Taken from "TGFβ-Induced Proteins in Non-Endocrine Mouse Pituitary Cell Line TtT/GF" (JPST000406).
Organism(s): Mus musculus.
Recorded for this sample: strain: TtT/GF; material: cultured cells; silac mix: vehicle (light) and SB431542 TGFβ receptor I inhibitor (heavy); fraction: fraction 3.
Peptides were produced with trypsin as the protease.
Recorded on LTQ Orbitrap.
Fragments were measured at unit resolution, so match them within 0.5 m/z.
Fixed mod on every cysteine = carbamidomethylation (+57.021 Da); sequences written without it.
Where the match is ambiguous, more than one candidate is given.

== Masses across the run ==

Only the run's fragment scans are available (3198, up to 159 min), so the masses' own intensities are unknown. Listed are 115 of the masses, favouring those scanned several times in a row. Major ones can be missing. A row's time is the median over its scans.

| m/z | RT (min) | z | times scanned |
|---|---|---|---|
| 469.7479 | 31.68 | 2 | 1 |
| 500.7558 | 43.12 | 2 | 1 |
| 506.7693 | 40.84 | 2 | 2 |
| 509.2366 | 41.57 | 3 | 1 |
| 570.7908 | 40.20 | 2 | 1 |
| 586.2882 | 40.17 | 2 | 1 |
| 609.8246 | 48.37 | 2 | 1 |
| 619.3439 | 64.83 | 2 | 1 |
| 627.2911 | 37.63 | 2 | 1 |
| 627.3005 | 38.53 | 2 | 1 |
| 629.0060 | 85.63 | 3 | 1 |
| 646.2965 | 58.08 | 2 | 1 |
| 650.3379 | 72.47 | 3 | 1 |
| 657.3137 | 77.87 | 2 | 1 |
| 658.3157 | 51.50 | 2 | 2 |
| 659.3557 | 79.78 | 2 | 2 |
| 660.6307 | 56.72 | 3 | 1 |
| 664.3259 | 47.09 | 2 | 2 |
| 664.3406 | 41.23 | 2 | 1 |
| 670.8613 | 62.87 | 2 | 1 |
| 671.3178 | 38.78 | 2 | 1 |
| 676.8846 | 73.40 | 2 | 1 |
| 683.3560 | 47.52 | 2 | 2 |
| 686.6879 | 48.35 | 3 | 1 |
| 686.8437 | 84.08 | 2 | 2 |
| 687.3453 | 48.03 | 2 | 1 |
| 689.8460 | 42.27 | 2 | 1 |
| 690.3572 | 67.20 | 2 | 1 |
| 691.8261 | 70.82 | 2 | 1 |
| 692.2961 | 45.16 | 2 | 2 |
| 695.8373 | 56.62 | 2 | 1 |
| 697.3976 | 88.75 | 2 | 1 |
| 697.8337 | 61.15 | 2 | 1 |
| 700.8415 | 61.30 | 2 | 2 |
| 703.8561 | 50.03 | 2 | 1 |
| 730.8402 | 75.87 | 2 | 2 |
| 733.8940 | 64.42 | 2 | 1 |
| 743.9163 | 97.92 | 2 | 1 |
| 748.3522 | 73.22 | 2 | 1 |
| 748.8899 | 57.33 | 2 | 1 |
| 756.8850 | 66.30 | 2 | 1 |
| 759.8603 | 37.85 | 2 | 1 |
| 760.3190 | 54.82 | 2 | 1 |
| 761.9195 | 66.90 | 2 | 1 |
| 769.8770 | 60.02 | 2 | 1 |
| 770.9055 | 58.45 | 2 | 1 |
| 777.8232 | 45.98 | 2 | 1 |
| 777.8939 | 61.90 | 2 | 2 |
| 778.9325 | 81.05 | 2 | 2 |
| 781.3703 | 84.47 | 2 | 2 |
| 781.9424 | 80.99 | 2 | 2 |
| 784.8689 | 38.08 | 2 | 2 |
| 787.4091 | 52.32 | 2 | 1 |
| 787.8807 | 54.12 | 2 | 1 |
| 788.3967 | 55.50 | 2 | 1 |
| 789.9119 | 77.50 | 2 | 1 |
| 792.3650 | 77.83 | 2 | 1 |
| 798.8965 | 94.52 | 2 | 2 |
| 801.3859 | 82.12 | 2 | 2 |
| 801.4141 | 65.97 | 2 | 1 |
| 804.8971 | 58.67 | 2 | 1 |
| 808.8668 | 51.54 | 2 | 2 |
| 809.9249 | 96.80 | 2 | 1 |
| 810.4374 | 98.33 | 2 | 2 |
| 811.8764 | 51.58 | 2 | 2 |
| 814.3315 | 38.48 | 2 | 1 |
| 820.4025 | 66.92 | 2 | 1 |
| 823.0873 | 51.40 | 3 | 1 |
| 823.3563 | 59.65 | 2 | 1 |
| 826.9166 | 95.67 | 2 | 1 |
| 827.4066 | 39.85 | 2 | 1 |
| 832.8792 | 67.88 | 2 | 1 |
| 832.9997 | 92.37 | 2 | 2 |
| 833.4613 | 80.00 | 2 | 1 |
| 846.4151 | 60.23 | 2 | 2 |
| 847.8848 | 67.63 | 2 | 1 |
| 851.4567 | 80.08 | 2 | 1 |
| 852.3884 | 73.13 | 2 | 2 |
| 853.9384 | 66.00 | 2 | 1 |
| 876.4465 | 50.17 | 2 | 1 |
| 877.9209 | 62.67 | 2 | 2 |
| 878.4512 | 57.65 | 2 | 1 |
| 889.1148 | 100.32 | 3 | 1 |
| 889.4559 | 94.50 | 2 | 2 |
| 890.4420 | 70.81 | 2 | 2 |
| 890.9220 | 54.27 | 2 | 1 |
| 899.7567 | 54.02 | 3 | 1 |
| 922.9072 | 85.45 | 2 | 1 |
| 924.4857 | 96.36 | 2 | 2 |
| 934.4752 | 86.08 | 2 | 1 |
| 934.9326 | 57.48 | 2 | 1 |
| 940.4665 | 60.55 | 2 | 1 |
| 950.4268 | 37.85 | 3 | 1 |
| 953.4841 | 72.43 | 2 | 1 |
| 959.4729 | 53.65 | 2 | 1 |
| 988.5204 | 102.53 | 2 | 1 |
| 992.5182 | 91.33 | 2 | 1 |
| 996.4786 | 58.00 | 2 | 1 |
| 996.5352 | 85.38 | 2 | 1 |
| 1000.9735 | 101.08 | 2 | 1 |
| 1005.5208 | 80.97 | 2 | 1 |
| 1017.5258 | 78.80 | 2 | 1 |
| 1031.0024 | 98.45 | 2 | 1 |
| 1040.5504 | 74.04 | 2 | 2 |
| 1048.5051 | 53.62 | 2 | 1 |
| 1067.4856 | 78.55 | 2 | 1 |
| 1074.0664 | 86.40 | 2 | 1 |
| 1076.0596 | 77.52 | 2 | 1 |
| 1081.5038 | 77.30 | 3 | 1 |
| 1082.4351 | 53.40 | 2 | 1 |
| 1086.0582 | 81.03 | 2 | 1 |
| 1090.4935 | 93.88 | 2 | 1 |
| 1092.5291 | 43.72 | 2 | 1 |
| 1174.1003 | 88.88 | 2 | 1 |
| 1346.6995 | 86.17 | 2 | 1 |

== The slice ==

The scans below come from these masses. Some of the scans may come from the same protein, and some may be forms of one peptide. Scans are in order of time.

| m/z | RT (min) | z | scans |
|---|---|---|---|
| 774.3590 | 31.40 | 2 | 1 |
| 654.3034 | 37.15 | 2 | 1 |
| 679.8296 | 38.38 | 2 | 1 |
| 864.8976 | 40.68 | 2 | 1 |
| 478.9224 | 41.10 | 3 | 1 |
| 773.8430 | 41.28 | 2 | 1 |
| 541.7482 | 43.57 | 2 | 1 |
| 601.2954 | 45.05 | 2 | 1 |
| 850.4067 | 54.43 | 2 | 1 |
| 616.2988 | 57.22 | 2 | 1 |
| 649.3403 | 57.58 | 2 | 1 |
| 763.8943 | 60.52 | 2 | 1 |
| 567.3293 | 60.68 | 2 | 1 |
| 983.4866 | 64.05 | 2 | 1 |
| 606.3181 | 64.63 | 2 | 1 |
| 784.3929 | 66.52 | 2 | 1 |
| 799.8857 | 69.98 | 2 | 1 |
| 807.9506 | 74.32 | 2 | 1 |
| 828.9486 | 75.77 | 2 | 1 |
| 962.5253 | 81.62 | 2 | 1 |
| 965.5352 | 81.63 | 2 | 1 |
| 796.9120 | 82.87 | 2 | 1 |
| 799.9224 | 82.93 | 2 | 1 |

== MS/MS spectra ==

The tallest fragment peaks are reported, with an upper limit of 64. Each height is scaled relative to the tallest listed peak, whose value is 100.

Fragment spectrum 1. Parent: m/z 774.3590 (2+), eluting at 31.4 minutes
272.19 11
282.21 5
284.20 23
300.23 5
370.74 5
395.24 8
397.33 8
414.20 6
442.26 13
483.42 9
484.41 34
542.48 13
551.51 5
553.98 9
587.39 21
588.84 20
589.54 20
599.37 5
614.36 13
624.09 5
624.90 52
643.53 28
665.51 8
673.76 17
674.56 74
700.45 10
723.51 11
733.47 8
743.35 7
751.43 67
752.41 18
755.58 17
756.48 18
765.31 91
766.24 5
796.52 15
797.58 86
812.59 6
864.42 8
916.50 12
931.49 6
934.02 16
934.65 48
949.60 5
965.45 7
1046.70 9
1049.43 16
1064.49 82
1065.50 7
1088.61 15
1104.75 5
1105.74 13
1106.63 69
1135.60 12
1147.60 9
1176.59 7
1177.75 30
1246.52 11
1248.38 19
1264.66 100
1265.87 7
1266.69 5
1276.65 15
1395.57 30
Matched peaks: a(3) 272.19; b(3)-H2O 282.21; y(2) 284.20; b(3) 300.23; y(3)-H2O 395.24; a(5) 414.20; b(5) 442.26; y(4) 484.41; y(10)++ 553.98; y(11)++ 589.54; y(5) 599.37; b(7) 614.36; y(12)++ 624.90; y(13)-H2O++ 665.51; y(13)++ 674.56; y(6) 700.45; b(8)-H2O 733.47; b(8) 751.43; b(8) M+1 752.41; prec-H2O++ 765.31; y(7) 797.58; y(8)-H2O 916.50; b(10)-H2O 931.49; y(8) 934.65; b(10) 949.60; y(9) 1049.43; b(11) 1064.49; b(11) M+1 1065.50; y(10)-H2O 1088.61; y(10) 1106.63; b(12) 1135.60; y(11) 1177.75; b(13)-H2O 1246.52; b(13) 1264.66; b(14) 1395.57
Likeliest peptide: AEVAAGDHPTDAEMK(+6.02), 99%
From: Peptidyl-prolyl cis-trans isomerase FKBP4 (Fkbp4, P30416)

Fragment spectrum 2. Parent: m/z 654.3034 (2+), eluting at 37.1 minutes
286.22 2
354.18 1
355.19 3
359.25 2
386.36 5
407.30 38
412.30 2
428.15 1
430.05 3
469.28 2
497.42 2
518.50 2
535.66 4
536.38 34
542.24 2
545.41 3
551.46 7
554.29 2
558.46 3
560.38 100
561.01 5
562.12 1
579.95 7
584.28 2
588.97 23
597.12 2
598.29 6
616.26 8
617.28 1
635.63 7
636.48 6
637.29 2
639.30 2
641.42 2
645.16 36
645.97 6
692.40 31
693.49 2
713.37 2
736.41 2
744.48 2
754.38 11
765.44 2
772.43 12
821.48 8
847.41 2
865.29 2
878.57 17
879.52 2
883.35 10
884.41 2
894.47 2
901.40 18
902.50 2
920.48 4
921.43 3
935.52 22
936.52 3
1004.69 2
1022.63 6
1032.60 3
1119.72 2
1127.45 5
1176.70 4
Matched peaks: b(3) 286.22; b(4)-H2O 355.19; y(3) 407.30; b(5)-H2O 412.30; b(6)-H2O 469.28; y(4) 536.38; y(11)++ 560.38; y(12)++ 588.97; b(7)-H2O 598.29; b(7) 616.26; b(7) M+1 617.28; prec-H2O++ 645.16; y(6) 692.40; y(6) M+1 693.49; a(9) 744.48; b(9)-H2O 754.38; b(9) 772.43; y(7) 821.48; y(8) 878.57; y(8) M+1 879.52; b(10)-H2O 883.35; b(10)-H2O M+1 884.41; b(10) 901.40; b(10) M+1 902.50; y(9) 935.52; y(9) M+1 936.52; y(10) 1022.63; y(11) 1119.72; b(12) 1127.45; y(12) 1176.70
Likeliest peptide: MGPSGGEGVEPER(+6.02), 99%
From: LIM and SH3 domain protein 1 (Lasp1, Q61792)

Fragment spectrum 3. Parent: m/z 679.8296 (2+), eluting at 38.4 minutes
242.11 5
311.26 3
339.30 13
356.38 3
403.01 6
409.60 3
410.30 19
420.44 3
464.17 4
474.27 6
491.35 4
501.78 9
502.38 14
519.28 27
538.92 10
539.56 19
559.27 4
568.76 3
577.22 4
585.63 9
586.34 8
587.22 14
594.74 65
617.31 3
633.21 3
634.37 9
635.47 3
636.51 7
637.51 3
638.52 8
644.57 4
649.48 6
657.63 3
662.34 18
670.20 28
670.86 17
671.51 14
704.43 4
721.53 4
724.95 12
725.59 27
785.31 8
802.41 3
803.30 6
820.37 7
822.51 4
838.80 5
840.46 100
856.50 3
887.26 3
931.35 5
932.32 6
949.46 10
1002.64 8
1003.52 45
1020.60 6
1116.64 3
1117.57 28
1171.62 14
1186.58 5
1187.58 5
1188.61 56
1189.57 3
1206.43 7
Matched peaks: b(3) 242.11; y(3) 339.30; b(4) 356.38; y(4) 410.30; a(5) 491.35; b(5)-NH3 or y(9)++ 502.38; b(5) 519.28; y(10)++ 559.27; y(11)++ 594.74; b(6)-NH3 617.31; b(6) 634.37; b(6) M+1 635.47; y(6) 638.52; prec-H2O++ 670.86; b(7)-NH3 704.43; y(7) 725.59; b(8)-H2O 802.41; b(8) 820.37; y(8)-H2O 822.51; y(8) 840.46; b(9) 949.46; y(9) 1003.52; b(10) 1020.60; y(10) 1117.57; y(11)-NH3 1171.62; y(11) 1188.61
Likeliest peptide: AVANYDSVEAGEK(+6.02), 99%
From: Peroxisomal multifunctional enzyme type 2 (Hsd17b4, P51660)

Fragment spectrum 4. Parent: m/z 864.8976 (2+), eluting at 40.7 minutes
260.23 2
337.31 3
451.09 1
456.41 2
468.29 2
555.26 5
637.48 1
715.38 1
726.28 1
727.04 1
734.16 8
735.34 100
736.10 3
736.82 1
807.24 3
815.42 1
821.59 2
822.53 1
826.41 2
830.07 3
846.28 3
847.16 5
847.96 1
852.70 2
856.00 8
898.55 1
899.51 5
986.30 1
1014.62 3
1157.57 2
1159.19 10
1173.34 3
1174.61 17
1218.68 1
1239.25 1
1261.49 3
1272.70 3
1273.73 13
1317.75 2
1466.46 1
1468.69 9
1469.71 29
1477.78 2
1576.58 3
Matched peaks: b(2) 260.23; b(4) 456.41; y(4) 468.29; b(5) 555.26; b(6) 715.38; y(13)++ 735.34; prec-H2O++ 856.00; y(9) 1014.62; y(10) 1174.61; b(11) 1261.49; y(11) 1273.73; y(13) 1469.71; b(13) 1477.78; b(14) 1576.58
Likeliest peptide: CVPVVCDSSQESEVK(+6.02), 99%
From: Dehydrogenase/reductase SDR family member 1 (Dhrs1, Q99L04)

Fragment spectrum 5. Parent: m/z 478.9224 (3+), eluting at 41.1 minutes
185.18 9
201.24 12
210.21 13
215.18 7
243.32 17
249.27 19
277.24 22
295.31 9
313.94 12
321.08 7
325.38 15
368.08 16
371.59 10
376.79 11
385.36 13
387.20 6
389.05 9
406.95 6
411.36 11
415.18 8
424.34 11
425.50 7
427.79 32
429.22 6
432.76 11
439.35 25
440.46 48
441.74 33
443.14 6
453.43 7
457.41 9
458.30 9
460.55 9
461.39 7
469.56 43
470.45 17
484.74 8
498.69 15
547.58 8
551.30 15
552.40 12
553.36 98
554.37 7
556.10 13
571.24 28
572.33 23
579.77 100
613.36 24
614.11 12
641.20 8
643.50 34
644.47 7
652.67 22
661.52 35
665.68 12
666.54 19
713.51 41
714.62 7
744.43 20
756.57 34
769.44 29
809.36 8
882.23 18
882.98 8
Matched peaks: y(2) 210.21; a(2) 249.27; b(2) 277.24; b(5)++ 321.08; y(3) 325.38; b(6)++ 385.36; y(10)+++ 387.20; b(3) 411.36; y(4) 440.46; b(7)++ 441.74; b(8)++ 498.69; y(5) 553.36; y(5) M+1 554.37; b(9)++ 556.10; y(10)++ 579.77; b(10)++ or a(5) 613.36; y(11)++ 661.52; y(6) 666.54; b(6) 769.44
Likeliest peptide: LYK(+6.02)DDQLLDDGK(+6.02), 99%
From: Elongin-B (Elob, P62869)

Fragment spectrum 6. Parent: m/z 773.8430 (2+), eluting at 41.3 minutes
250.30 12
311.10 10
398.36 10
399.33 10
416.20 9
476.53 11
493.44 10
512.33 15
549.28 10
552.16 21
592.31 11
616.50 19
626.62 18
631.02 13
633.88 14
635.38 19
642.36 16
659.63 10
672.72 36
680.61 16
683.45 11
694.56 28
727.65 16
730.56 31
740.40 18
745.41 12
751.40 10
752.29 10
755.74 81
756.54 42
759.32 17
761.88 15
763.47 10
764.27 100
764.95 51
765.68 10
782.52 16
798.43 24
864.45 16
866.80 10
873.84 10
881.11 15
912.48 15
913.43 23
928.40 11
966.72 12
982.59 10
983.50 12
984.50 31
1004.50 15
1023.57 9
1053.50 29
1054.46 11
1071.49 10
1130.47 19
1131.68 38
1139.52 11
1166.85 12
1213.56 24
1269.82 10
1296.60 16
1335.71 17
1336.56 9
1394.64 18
Matched peaks: b(5) 416.20; y(11)++ 631.02; y(12)++ 659.63; y(6) 683.45; y(14)++ 730.56; prec-H2O++ 764.95; y(7) 798.43; b(9) 864.45; y(8) 913.43; y(9) 984.50; y(10) 1131.68; b(14) 1394.64
Likeliest peptide: SAAGEFADDPCSSVK(+6.02), 99%
From: Catenin alpha-1 (Ctnna1, P26231)

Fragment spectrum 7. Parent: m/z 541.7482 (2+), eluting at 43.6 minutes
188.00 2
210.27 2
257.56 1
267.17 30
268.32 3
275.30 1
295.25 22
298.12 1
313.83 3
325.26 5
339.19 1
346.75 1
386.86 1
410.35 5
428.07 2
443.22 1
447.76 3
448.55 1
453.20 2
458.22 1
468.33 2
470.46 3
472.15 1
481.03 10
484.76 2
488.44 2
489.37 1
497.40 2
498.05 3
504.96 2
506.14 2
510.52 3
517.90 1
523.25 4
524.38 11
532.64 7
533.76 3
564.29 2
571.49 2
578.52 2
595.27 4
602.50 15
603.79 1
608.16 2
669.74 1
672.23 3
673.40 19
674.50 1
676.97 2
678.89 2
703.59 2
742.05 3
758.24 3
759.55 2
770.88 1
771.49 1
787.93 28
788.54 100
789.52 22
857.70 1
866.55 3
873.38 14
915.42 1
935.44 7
Matched peaks: y(2) 210.27; a(2) 267.17; b(2) 295.25; y(3) 325.26; b(3) 410.35; b(4) 481.03; y(4) 488.44; b(5) 595.27; y(5) 602.50; y(6) 673.40; y(6) M+1 674.50; b(6) 758.24; y(7) 788.54; y(7) M+1 789.52; b(7) 873.38; y(8) 935.44
Likeliest peptide: FFDANYDGK(+6.02), 99%
From: Microtubule-associated protein RP/EB family member 1 (Mapre1, Q61166) (or a close relative)

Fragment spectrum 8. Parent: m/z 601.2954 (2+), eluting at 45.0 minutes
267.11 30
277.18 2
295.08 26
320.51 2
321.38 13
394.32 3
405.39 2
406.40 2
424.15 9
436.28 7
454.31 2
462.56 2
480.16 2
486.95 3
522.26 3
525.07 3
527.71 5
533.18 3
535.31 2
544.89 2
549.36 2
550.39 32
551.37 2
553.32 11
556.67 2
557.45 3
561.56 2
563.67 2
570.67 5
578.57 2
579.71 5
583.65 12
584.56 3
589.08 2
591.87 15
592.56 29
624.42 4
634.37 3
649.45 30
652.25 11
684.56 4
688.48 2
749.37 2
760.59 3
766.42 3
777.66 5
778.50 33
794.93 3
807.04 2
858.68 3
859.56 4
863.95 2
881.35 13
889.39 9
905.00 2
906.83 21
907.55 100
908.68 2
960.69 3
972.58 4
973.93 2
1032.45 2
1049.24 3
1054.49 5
Matched peaks: a(2) 267.11; b(2) 295.08; y(3) 321.38; b(3)-H2O 406.40; b(3) 424.15; y(4) 436.28; y(8)++ 454.31; y(5) 550.39; y(5) M+1 551.37; b(4) 553.32; prec-H2O++ 592.56; a(5) 624.42; b(5)-H2O 634.37; y(6) 649.45; b(5) 652.25; y(7)-H2O 760.59; b(6) 766.42; y(7) 778.50; b(7) 881.35; y(8)-H2O 889.39; y(8) 907.55; y(8) M+1 908.68; y(9) 1054.49
Likeliest peptide: FFEEVNDPAK(+6.02), 99%
From: Very long-chain specific acyl-CoA dehydrogenase, mitochondrial (Acadvl, P50544)

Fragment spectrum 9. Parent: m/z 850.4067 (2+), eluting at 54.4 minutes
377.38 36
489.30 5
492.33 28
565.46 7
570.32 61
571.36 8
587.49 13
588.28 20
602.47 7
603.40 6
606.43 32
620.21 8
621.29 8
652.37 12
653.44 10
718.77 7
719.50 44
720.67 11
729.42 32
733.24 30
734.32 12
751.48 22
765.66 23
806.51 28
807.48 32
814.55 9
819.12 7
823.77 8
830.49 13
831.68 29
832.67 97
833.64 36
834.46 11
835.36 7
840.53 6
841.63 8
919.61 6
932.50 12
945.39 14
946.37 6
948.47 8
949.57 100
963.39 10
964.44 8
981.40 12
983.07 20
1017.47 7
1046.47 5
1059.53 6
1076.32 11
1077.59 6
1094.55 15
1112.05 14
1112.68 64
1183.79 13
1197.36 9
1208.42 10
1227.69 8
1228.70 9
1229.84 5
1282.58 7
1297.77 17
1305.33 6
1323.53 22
Matched peaks: y(3) 377.38; a(4) 489.30; y(4) 492.33; b(5)-H2O 570.32; b(5) 588.28; y(5) 606.43; y(6) 719.50; y(6) M+1 720.67; y(12)++ 729.42; b(6) 751.48; y(7)-H2O 830.49; prec-H2O++ 841.63; y(8) 949.57; b(8)-H2O 963.39; b(8) 981.40; b(9)-NH3 1077.59; b(9) 1094.55; y(9) 1112.68; y(10) 1183.79; y(11) 1297.77; b(11) 1323.53
Likeliest peptide: EICNAYTELNDPVR(+6.02), 99%
From: Lysine--tRNA ligase (Kars1, Q99MN1)

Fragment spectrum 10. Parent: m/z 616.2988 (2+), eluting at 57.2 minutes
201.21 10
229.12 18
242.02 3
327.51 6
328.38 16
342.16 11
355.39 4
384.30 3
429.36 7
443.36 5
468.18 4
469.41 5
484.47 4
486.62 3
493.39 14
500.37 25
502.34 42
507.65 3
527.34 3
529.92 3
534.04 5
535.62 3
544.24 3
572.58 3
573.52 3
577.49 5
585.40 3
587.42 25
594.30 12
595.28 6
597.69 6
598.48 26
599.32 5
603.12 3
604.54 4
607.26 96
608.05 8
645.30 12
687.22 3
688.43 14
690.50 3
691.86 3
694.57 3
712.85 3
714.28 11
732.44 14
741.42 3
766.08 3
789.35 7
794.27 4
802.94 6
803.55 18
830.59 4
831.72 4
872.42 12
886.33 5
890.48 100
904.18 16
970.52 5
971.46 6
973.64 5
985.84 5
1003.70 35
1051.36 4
Matched peaks: a(2) 201.21; b(2) 229.12; y(2) 328.38; b(3) 342.16; b(4) 429.36; y(3) 443.36; y(9)-H2O++ 493.39; y(4) 500.37; y(9)++ 502.34; b(5) 544.24; y(5) 587.42; prec-H2O++ 607.26; b(6) 645.30; y(6) 688.43; b(7)-H2O 714.28; b(7) 732.44; b(8) 789.35; y(7) 803.55; y(8)-H2O 872.42; y(8) 890.48; y(9) 1003.70
Likeliest peptide: DIISDTSGDFR(+6.02), 99%
From: Annexin A2 (Anxa2, P07356)

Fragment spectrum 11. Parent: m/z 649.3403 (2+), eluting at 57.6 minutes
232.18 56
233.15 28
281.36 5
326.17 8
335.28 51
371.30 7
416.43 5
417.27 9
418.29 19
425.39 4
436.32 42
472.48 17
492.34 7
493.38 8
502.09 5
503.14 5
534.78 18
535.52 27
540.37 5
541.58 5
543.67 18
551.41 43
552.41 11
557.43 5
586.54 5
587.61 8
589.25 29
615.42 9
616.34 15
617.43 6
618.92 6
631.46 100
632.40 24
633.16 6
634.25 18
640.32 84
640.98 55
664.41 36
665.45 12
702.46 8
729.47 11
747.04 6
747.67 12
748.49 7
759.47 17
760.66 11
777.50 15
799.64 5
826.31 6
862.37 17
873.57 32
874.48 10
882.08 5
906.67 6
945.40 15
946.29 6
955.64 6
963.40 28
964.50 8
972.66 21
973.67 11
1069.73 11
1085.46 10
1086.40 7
Matched peaks: y(3) 335.28; y(4)-H2O 418.29; y(4) 436.32; a(4) 493.38; y(9)++ 535.52; y(5) 551.41; y(5) M+1 552.41; b(5)-H2O 616.34; b(5)-H2O M+1 617.43; b(5) 634.25; prec-H2O++ 640.32; y(6) 664.41; y(6) M+1 665.45; b(6)-H2O 729.47; b(6) 747.67; b(6) M+1 748.49; y(7)-H2O 759.47; y(7) 777.50; b(7) 862.37; y(8) 906.67; b(8)-H2O 945.40; b(8)-H2O M+1 946.29; b(8) 963.40; b(8) M+1 964.50; y(9) 1069.73
Likeliest peptide: EVYELLDTPGR(+6.02), 99%
From: Bifunctional phosphoribosylaminoimidazole carboxylase/phosphoribosylaminoimidazole succinocarboxamide synthetase (Paics, Q9DCL9)

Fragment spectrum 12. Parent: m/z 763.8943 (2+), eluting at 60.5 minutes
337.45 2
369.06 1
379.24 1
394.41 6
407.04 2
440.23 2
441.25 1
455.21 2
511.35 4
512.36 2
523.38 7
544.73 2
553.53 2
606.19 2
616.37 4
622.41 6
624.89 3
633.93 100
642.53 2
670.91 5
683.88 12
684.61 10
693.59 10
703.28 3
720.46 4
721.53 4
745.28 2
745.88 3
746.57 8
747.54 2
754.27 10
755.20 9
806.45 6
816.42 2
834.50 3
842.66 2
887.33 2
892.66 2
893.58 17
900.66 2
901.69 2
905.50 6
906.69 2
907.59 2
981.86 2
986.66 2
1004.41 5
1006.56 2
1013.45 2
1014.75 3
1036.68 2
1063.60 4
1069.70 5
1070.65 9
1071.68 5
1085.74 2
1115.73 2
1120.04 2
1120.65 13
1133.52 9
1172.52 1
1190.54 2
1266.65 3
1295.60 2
Matched peaks: y(4) 394.41; b(4) 407.04; y(5) 523.38; b(7)-H2O 616.37; y(6) 622.41; y(13)++ 642.53; y(14)++ 670.91; y(7) 693.59; b(8)-H2O 703.28; b(8) 721.53; b(9)-H2O 816.42; b(9) 834.50; y(9) 893.58; b(10) 905.50; b(10) M+1 906.69; b(11) 1004.41; y(10) 1006.56; y(11) 1063.60; y(12) 1120.65; b(12) 1133.52; b(13) 1190.54; y(13)-NH3 1266.65
Likeliest peptide: DAGYGGISLAVEGPSK(+6.02), 99%
From: Filamin-B (Flnb, Q80X90)

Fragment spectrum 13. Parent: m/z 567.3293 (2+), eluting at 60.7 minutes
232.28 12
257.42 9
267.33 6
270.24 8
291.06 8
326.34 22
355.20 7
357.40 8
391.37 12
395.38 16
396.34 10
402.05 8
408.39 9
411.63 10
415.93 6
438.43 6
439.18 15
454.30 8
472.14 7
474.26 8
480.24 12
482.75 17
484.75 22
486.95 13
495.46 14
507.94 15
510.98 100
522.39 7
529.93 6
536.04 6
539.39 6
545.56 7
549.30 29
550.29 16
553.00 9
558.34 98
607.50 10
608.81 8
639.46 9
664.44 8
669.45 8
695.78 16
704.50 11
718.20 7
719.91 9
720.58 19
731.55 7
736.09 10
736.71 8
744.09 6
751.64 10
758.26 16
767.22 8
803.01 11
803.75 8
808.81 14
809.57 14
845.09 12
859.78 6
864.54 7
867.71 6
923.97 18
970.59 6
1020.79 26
Matched peaks: y(2) 267.33; b(3) 326.34; y(4) 495.46; y(9)++ 510.98; prec-H2O++ 558.34; y(5) 608.81; b(6) 639.46; y(6) 695.78; b(7)-H2O 720.58; y(7) 808.81; b(8) 867.71; y(9) 1020.79
Likeliest peptide: LPDLSLVENK(+6.02), 99%
From: Protein PRRC2C (Prrc2c, Q3TLH4)

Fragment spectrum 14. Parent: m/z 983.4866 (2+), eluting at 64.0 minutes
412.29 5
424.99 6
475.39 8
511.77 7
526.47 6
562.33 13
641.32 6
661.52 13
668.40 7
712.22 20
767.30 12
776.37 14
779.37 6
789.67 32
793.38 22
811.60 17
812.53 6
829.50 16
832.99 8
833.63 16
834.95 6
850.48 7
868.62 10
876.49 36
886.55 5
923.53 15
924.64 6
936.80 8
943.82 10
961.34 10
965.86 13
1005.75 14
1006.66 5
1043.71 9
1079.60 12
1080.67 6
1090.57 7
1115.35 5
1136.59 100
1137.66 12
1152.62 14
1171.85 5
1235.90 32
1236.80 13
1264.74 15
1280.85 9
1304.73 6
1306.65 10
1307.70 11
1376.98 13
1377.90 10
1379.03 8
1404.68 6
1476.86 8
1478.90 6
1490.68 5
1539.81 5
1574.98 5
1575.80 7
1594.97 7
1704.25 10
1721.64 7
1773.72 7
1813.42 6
Matched peaks: y(7) 779.37; y(8) 876.49; b(8) 961.34; y(9) 1005.75; y(9) M+1 1006.66; b(9) 1090.57; y(10) 1136.59; y(10) M+1 1137.66; y(11) 1264.74; y(13) 1476.86
Likeliest peptide: ICSEVLQMEPDNVNALK(+6.02), 99%
From: DnaJ homolog subfamily C member 3 (Dnajc3, Q91YW3)

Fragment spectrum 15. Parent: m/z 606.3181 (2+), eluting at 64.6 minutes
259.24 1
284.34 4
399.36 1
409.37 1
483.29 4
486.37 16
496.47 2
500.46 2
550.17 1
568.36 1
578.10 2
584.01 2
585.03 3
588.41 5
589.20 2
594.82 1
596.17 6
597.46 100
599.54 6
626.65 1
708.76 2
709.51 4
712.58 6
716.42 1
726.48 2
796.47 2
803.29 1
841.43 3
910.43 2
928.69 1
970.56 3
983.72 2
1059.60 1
Matched peaks: y(2) 284.34; b(4)-NH3 483.29; y(4) 486.37; prec-H2O++ 597.46; y(5) 599.54; b(6)-NH3 709.51; y(6) 712.58; y(7) 841.43; b(8)-H2O 910.43; y(8) 970.56
Likeliest peptide: QLEELLSDMK(+6.02), 99%
From: Chromodomain-helicase-DNA-binding protein 4 (Chd4, Q6PDQ2) (or a close relative)

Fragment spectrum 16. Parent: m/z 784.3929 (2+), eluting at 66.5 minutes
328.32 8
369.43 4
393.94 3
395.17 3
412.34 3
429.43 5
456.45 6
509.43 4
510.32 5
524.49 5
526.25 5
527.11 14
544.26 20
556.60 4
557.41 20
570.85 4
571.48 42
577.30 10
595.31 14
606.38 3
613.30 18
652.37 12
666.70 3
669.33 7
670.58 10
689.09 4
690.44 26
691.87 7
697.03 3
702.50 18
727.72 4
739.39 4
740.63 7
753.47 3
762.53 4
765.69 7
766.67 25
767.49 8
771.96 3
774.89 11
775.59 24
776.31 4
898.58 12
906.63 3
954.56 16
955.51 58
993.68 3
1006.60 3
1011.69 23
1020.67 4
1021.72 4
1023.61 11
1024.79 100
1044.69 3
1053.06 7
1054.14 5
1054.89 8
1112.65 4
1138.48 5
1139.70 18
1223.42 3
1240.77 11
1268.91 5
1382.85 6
Matched peaks: y(2) 328.32; b(4)-NH3 412.34; b(4) 429.43; y(3) 456.45; b(5)-H2O 526.25; b(5) 544.26; y(4) 557.41; a(6) 613.30; y(5) 670.58; y(6)-H2O 765.69; y(6)-NH3 766.67; prec-H2O++ 775.59; b(9) 898.58; b(10)-H2O 993.68; y(9)-H2O 1006.60; b(10) 1011.69; y(9) 1024.79; b(11) 1112.65; y(10) 1139.70; b(12) 1240.77; y(11) 1268.91; y(12) 1382.85
Likeliest peptide: GQNEDPGSLLTQFR(+6.02), 99%
From: Amino acid transporter heavy chain SLC3A2 (Slc3a2, P10852)

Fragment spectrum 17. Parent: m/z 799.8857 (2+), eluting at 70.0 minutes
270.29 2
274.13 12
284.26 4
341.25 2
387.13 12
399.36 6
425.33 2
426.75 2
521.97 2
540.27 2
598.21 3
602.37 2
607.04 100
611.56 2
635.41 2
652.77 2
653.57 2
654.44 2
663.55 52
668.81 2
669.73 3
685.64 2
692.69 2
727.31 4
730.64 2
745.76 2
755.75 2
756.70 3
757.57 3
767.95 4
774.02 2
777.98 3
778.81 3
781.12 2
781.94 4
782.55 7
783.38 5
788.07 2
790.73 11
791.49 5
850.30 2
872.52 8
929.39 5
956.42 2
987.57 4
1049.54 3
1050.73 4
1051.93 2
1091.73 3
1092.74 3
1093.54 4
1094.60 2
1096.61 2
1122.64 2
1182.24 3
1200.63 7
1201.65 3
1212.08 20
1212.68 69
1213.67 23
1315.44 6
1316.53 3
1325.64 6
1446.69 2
Matched peaks: b(2) 274.13; y(2) 284.26; b(3) 387.13; y(3) 399.36; y(10)++ 607.04; y(11)++ 663.55; b(6) 727.31; y(12)++ 756.70; prec-H2O++ 790.73; y(7) 872.52; y(8) 987.57; b(10) 1200.63; b(10) M+1 1201.65; y(10) 1212.68; y(10) M+1 1213.67; b(11) 1315.44; b(11) M+1 1316.53; y(11) 1325.64; b(12) 1446.69
Likeliest peptide: SWLPQDCTLVDMK(+6.02), 99%
From: Bifunctional phosphoribosylaminoimidazole carboxylase/phosphoribosylaminoimidazole succinocarboxamide synthetase (Paics, Q9DCL9)

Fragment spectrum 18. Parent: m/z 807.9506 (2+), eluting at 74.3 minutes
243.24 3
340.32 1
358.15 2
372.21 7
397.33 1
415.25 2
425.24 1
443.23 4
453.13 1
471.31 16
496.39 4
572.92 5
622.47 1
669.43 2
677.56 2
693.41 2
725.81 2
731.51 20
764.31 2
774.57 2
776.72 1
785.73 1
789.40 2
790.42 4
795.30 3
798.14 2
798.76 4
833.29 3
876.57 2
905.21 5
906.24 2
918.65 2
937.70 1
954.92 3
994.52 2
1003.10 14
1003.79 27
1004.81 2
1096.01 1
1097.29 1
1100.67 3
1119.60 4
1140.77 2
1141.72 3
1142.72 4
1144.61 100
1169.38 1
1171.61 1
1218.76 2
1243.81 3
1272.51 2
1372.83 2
Matched peaks: b(2) 243.24; b(3) 372.21; a(4) 443.23; b(4) 471.31; y(4) 496.39; y(10)++ 572.92; y(8) 918.65; b(10) 1119.60; y(10) 1144.61; b(11) 1218.76; y(11) 1243.81; y(12) 1372.83
Likeliest peptide: IEEVPELPLVVEDK(+6.02), 85%
From: Large ribosomal subunit protein uL4 (Rpl4, Q9D8E6)

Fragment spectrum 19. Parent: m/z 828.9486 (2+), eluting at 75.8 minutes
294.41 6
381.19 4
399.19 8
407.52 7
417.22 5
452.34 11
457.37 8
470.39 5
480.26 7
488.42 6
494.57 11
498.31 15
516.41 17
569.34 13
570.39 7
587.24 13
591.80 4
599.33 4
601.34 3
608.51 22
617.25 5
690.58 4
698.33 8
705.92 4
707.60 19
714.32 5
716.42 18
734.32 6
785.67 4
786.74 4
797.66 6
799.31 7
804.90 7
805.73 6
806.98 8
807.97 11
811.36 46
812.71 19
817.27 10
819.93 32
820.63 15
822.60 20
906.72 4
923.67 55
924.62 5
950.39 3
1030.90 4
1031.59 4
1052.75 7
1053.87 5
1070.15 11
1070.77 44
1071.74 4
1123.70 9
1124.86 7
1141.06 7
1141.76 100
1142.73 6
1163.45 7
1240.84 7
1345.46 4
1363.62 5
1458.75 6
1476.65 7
Matched peaks: y(2) 294.41; y(3) 407.52; b(4) 417.22; a(5) 488.42; y(4) 494.57; b(5)-H2O 498.31; b(5) 516.41; b(6)-H2O 569.34; b(6) 587.24; y(5) 608.51; y(6)-NH3 690.58; y(6) 707.60; b(7)-H2O 716.42; prec-H2O++ 819.93; y(7) 822.60; y(8)-NH3 906.72; y(8) 923.67; y(8) M+1 924.62; b(10)-H2O 1031.59; y(9)-H2O 1052.75; y(9)-H2O M+1 1053.87; y(9) 1070.77; y(9) M+1 1071.74; y(10)-H2O 1123.70; y(10)-H2O M+1 1124.86; y(10) 1141.76; y(10) M+1 1142.73; y(11) 1240.84
Likeliest peptide: VSETVAFTDVNSILR(+6.02), 99%
From: Bifunctional glutamate/proline--tRNA ligase (Eprs1, Q8CGC7)

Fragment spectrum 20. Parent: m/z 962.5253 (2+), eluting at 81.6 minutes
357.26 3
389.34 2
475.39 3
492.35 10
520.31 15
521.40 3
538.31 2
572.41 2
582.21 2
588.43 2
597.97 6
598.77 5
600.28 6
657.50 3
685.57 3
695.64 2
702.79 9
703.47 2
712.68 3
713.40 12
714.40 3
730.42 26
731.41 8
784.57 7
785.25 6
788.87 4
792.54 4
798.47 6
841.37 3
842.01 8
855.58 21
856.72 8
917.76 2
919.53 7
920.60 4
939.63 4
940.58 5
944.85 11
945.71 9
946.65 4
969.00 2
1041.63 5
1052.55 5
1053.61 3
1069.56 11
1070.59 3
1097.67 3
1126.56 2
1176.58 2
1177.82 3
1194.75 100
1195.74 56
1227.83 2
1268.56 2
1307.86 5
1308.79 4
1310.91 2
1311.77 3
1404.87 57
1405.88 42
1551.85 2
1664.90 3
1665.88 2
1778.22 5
Matched peaks: b(3) 357.26; a(4) 492.35; b(4) 520.31; b(4) M+1 521.40; y(11)++ 597.97; b(5)-NH3 600.28; y(13)++ 702.79; b(6)-NH3 713.40; b(6)-NH3 M+1 714.40; b(6) 730.42; b(6) M+1 731.41; y(14)++ 784.57; y(7) 798.47; y(8) 855.58; y(8) M+1 856.72; b(8)-NH3 939.63; a(9) 1041.63; b(9)-NH3 1052.55; b(9)-NH3 M+1 1053.61; b(9) 1069.56; b(9) M+1 1070.59; y(10) 1097.67; b(10) 1126.56; y(11) 1194.75; y(11) M+1 1195.74; y(12) 1307.86; y(12) M+1 1308.79; y(13) 1404.87; y(13) M+1 1405.88; b(14) 1551.85
Likeliest peptide: LENYPIPELGPNDVLLK, 99%
From: Sorbitol dehydrogenase (Sord, Q64442)

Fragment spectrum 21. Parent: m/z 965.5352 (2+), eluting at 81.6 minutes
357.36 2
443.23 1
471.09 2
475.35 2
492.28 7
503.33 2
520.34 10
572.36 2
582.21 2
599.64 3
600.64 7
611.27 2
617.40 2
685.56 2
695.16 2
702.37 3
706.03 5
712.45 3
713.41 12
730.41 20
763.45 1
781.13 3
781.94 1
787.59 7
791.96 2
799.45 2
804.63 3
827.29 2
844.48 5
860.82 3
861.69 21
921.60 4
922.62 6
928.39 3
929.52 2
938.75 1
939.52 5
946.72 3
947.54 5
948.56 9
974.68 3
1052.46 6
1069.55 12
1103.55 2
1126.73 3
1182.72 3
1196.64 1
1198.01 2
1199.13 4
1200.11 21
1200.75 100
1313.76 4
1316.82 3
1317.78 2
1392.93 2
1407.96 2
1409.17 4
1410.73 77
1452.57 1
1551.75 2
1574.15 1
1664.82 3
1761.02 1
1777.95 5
Against scan 20, the neutral mass is about 6.02 Da heavier. Recurring here: scan 20's b(4), b(6), b(9), b(10) and b(14). Shifted by that mass: that scan's y(7) to 804.63, y(8) to 861.69, y(11) to 1200.75, y(12) to 1313.76, y(13) to 1410.73.
Matched peaks: a(4) 492.28; b(4) 520.34; a(6) 702.37; y(13)++ 706.03; b(6)-H2O 712.45; b(6)-NH3 713.41; b(6) 730.41; a(7) 799.45; y(7) 804.63; y(8) 861.69; a(8) 928.39; b(8)-NH3 939.52; y(9) 974.68; b(9)-NH3 1052.46; b(9) 1069.55; b(10) 1126.73; y(11)-H2O 1182.72; y(11) 1200.75; y(12) 1313.76; y(13) 1410.73; b(14) 1551.75; b(15) 1664.82; b(16) 1777.95
Likeliest peptide: LENYPIPELGPNDVLLK(+6.02), 99%
From: Sorbitol dehydrogenase (Sord, Q64442)

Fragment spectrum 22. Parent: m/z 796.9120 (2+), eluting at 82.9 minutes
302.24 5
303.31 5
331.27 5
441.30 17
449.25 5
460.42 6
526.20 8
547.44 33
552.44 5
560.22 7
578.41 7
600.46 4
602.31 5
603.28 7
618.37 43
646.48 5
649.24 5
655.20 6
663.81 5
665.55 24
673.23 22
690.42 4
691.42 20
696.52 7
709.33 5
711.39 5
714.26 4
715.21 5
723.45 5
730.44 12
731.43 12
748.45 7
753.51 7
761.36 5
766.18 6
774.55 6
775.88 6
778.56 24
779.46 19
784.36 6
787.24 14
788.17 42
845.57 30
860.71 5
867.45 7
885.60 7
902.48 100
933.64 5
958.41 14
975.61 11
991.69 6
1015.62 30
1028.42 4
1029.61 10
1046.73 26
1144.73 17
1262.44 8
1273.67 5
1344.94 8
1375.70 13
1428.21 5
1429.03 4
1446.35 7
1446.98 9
Matched peaks: b(3)-H2O 302.24; y(3) 331.27; b(4) 449.25; y(4) 460.42; y(5) 547.44; b(5)-H2O 560.22; b(5) 578.41; y(6)-H2O 600.46; y(6) 618.37; y(13)++ or b(6)-H2O 673.23; b(6) 691.42; y(14)++ 723.45; b(7)-H2O 730.44; b(7) 748.45; prec-H2O++ 788.17; y(8) 845.57; y(9)-NH3 885.60; y(9) 902.48; b(9)-NH3 958.41; b(9) 975.61; y(10) 1015.62; b(10)-NH3 1029.61; b(10) 1046.73; y(11) 1144.73; y(12) 1273.67; y(13) 1344.94; b(13) 1375.70; b(14) 1446.98
Likeliest peptide: FTAEELGNIASELAK, 99%
From: IQ motif containing GTPase activating protein 3 (Iqgap3, F8VQ29)

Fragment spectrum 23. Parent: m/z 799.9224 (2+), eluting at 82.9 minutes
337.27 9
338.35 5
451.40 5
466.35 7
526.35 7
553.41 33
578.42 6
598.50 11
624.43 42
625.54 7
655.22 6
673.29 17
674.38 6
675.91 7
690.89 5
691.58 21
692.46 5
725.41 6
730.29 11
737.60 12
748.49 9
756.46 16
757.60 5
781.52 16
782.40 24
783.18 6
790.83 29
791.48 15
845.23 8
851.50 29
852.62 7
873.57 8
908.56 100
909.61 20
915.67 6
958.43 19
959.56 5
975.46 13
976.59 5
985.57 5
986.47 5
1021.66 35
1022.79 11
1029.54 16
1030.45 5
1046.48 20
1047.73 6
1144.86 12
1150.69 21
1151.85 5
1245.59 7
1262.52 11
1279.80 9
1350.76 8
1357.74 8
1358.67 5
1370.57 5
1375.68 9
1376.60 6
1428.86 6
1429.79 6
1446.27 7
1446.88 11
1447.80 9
Against scan 22, this peptide measures about 6.02 Da heavier. Recurring here: that scan's b(5), b(6), b(7), b(9), b(10), b(13) and b(14). Moved by the same mass: that scan's y(3) to 337.27, y(4) to 466.35, y(5) to 553.41, y(6) to 624.43, y(8) to 851.50.
Matched peaks: y(3) 337.27; y(4) 466.35; y(5) 553.41; b(5) 578.42; y(6) 624.43; y(6) M+1 625.54; b(6)-H2O 673.29; b(6)-H2O M+1 674.38; y(13)++ 675.91; b(6) 691.58; b(6) M+1 692.46; b(7)-H2O 730.29; y(7) 737.60; b(7) 748.49; prec-H2O++ 790.83; y(8) 851.50; y(8) M+1 852.62; y(9) 908.56; y(9) M+1 909.61; b(9)-NH3 958.43; b(9)-NH3 M+1 959.56; b(9) 975.46; b(9) M+1 976.59; y(10) 1021.66; y(10) M+1 1022.79; b(10)-NH3 1029.54; b(10)-NH3 M+1 1030.45; b(10) 1046.48; y(11) 1150.69; y(11) M+1 1151.85; b(12)-NH3 1245.59; b(12) 1262.52; y(12) 1279.80; y(13) 1350.76; b(13)-H2O 1357.74; b(13) 1375.68; b(13) M+1 1376.60; b(14)-H2O 1428.86; b(14)-NH3 1429.79; b(14) 1446.88; b(14) M+1 1447.80
Likeliest peptide: FTAEELGNIASELAK(+6.02), 99%
From: IQ motif containing GTPase activating protein 3 (Iqgap3, F8VQ29)

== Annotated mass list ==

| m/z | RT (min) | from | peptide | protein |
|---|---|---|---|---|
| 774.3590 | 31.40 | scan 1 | AEVAAGDHPTDAEMK(+6.02) | Fkbp4 |
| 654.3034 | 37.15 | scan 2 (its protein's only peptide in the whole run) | MGPSGGEGVEPER(+6.02) | Lasp1 (rests on one peptide) |
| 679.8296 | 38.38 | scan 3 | AVANYDSVEAGEK(+6.02) | Hsd17b4 |
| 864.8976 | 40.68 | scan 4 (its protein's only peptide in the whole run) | CVPVVCDSSQESEVK(+6.02) | Dhrs1 (rests on one peptide) |
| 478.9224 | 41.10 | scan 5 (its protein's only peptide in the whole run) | LYK(+6.02)DDQLLDDGK(+6.02) | Elob (rests on one peptide) |
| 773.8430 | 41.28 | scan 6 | SAAGEFADDPCSSVK(+6.02) | Ctnna1 |
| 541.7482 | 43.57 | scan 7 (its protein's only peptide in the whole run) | FFDANYDGK(+6.02) | Mapre1 (or a close relative) (rests on one peptide) |
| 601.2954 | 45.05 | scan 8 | FFEEVNDPAK(+6.02) | Acadvl |
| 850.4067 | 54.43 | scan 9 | EICNAYTELNDPVR(+6.02) | Kars1 |
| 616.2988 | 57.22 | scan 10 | DIISDTSGDFR(+6.02) | Anxa2 |
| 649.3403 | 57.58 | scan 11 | EVYELLDTPGR(+6.02) | Paics |
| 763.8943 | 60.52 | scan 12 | DAGYGGISLAVEGPSK(+6.02) | Flnb |
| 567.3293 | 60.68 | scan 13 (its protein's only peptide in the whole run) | LPDLSLVENK(+6.02) | Prrc2c (rests on one peptide) |
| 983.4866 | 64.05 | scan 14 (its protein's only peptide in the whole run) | ICSEVLQMEPDNVNALK(+6.02) | Dnajc3 (rests on one peptide) |
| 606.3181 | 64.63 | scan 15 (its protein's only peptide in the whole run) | QLEELLSDMK(+6.02) | Chd4 (or a close relative) (rests on one peptide) |
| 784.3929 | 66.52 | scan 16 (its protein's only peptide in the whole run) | GQNEDPGSLLTQFR(+6.02) | Slc3a2 (rests on one peptide) |
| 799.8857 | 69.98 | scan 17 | SWLPQDCTLVDMK(+6.02) | Paics |
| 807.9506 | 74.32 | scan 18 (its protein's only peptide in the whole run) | IEEVPELPLVVEDK(+6.02) | Rpl4 (rests on one peptide) |
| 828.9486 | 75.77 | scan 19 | VSETVAFTDVNSILR(+6.02) | Eprs1 |
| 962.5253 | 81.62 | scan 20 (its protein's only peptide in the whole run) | LENYPIPELGPNDVLLK | Sord (rests on one peptide) |
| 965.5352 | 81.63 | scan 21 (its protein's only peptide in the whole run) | LENYPIPELGPNDVLLK(+6.02) | Sord (rests on one peptide) |
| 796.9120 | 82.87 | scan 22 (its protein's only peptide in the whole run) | FTAEELGNIASELAK | Iqgap3 (rests on one peptide) |
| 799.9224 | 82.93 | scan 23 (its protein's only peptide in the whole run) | FTAEELGNIASELAK(+6.02) | Iqgap3 (rests on one peptide) |

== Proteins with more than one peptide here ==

- Scans 11 and 17: 2 peptides of Bifunctional phosphoribosylaminoimidazole carboxylase/phosphoribosylaminoimidazole succinocarboxamide synthetase (Paics, Q9DCL9). These scans cover residues 20-30 and 179-191 of its 425 residues.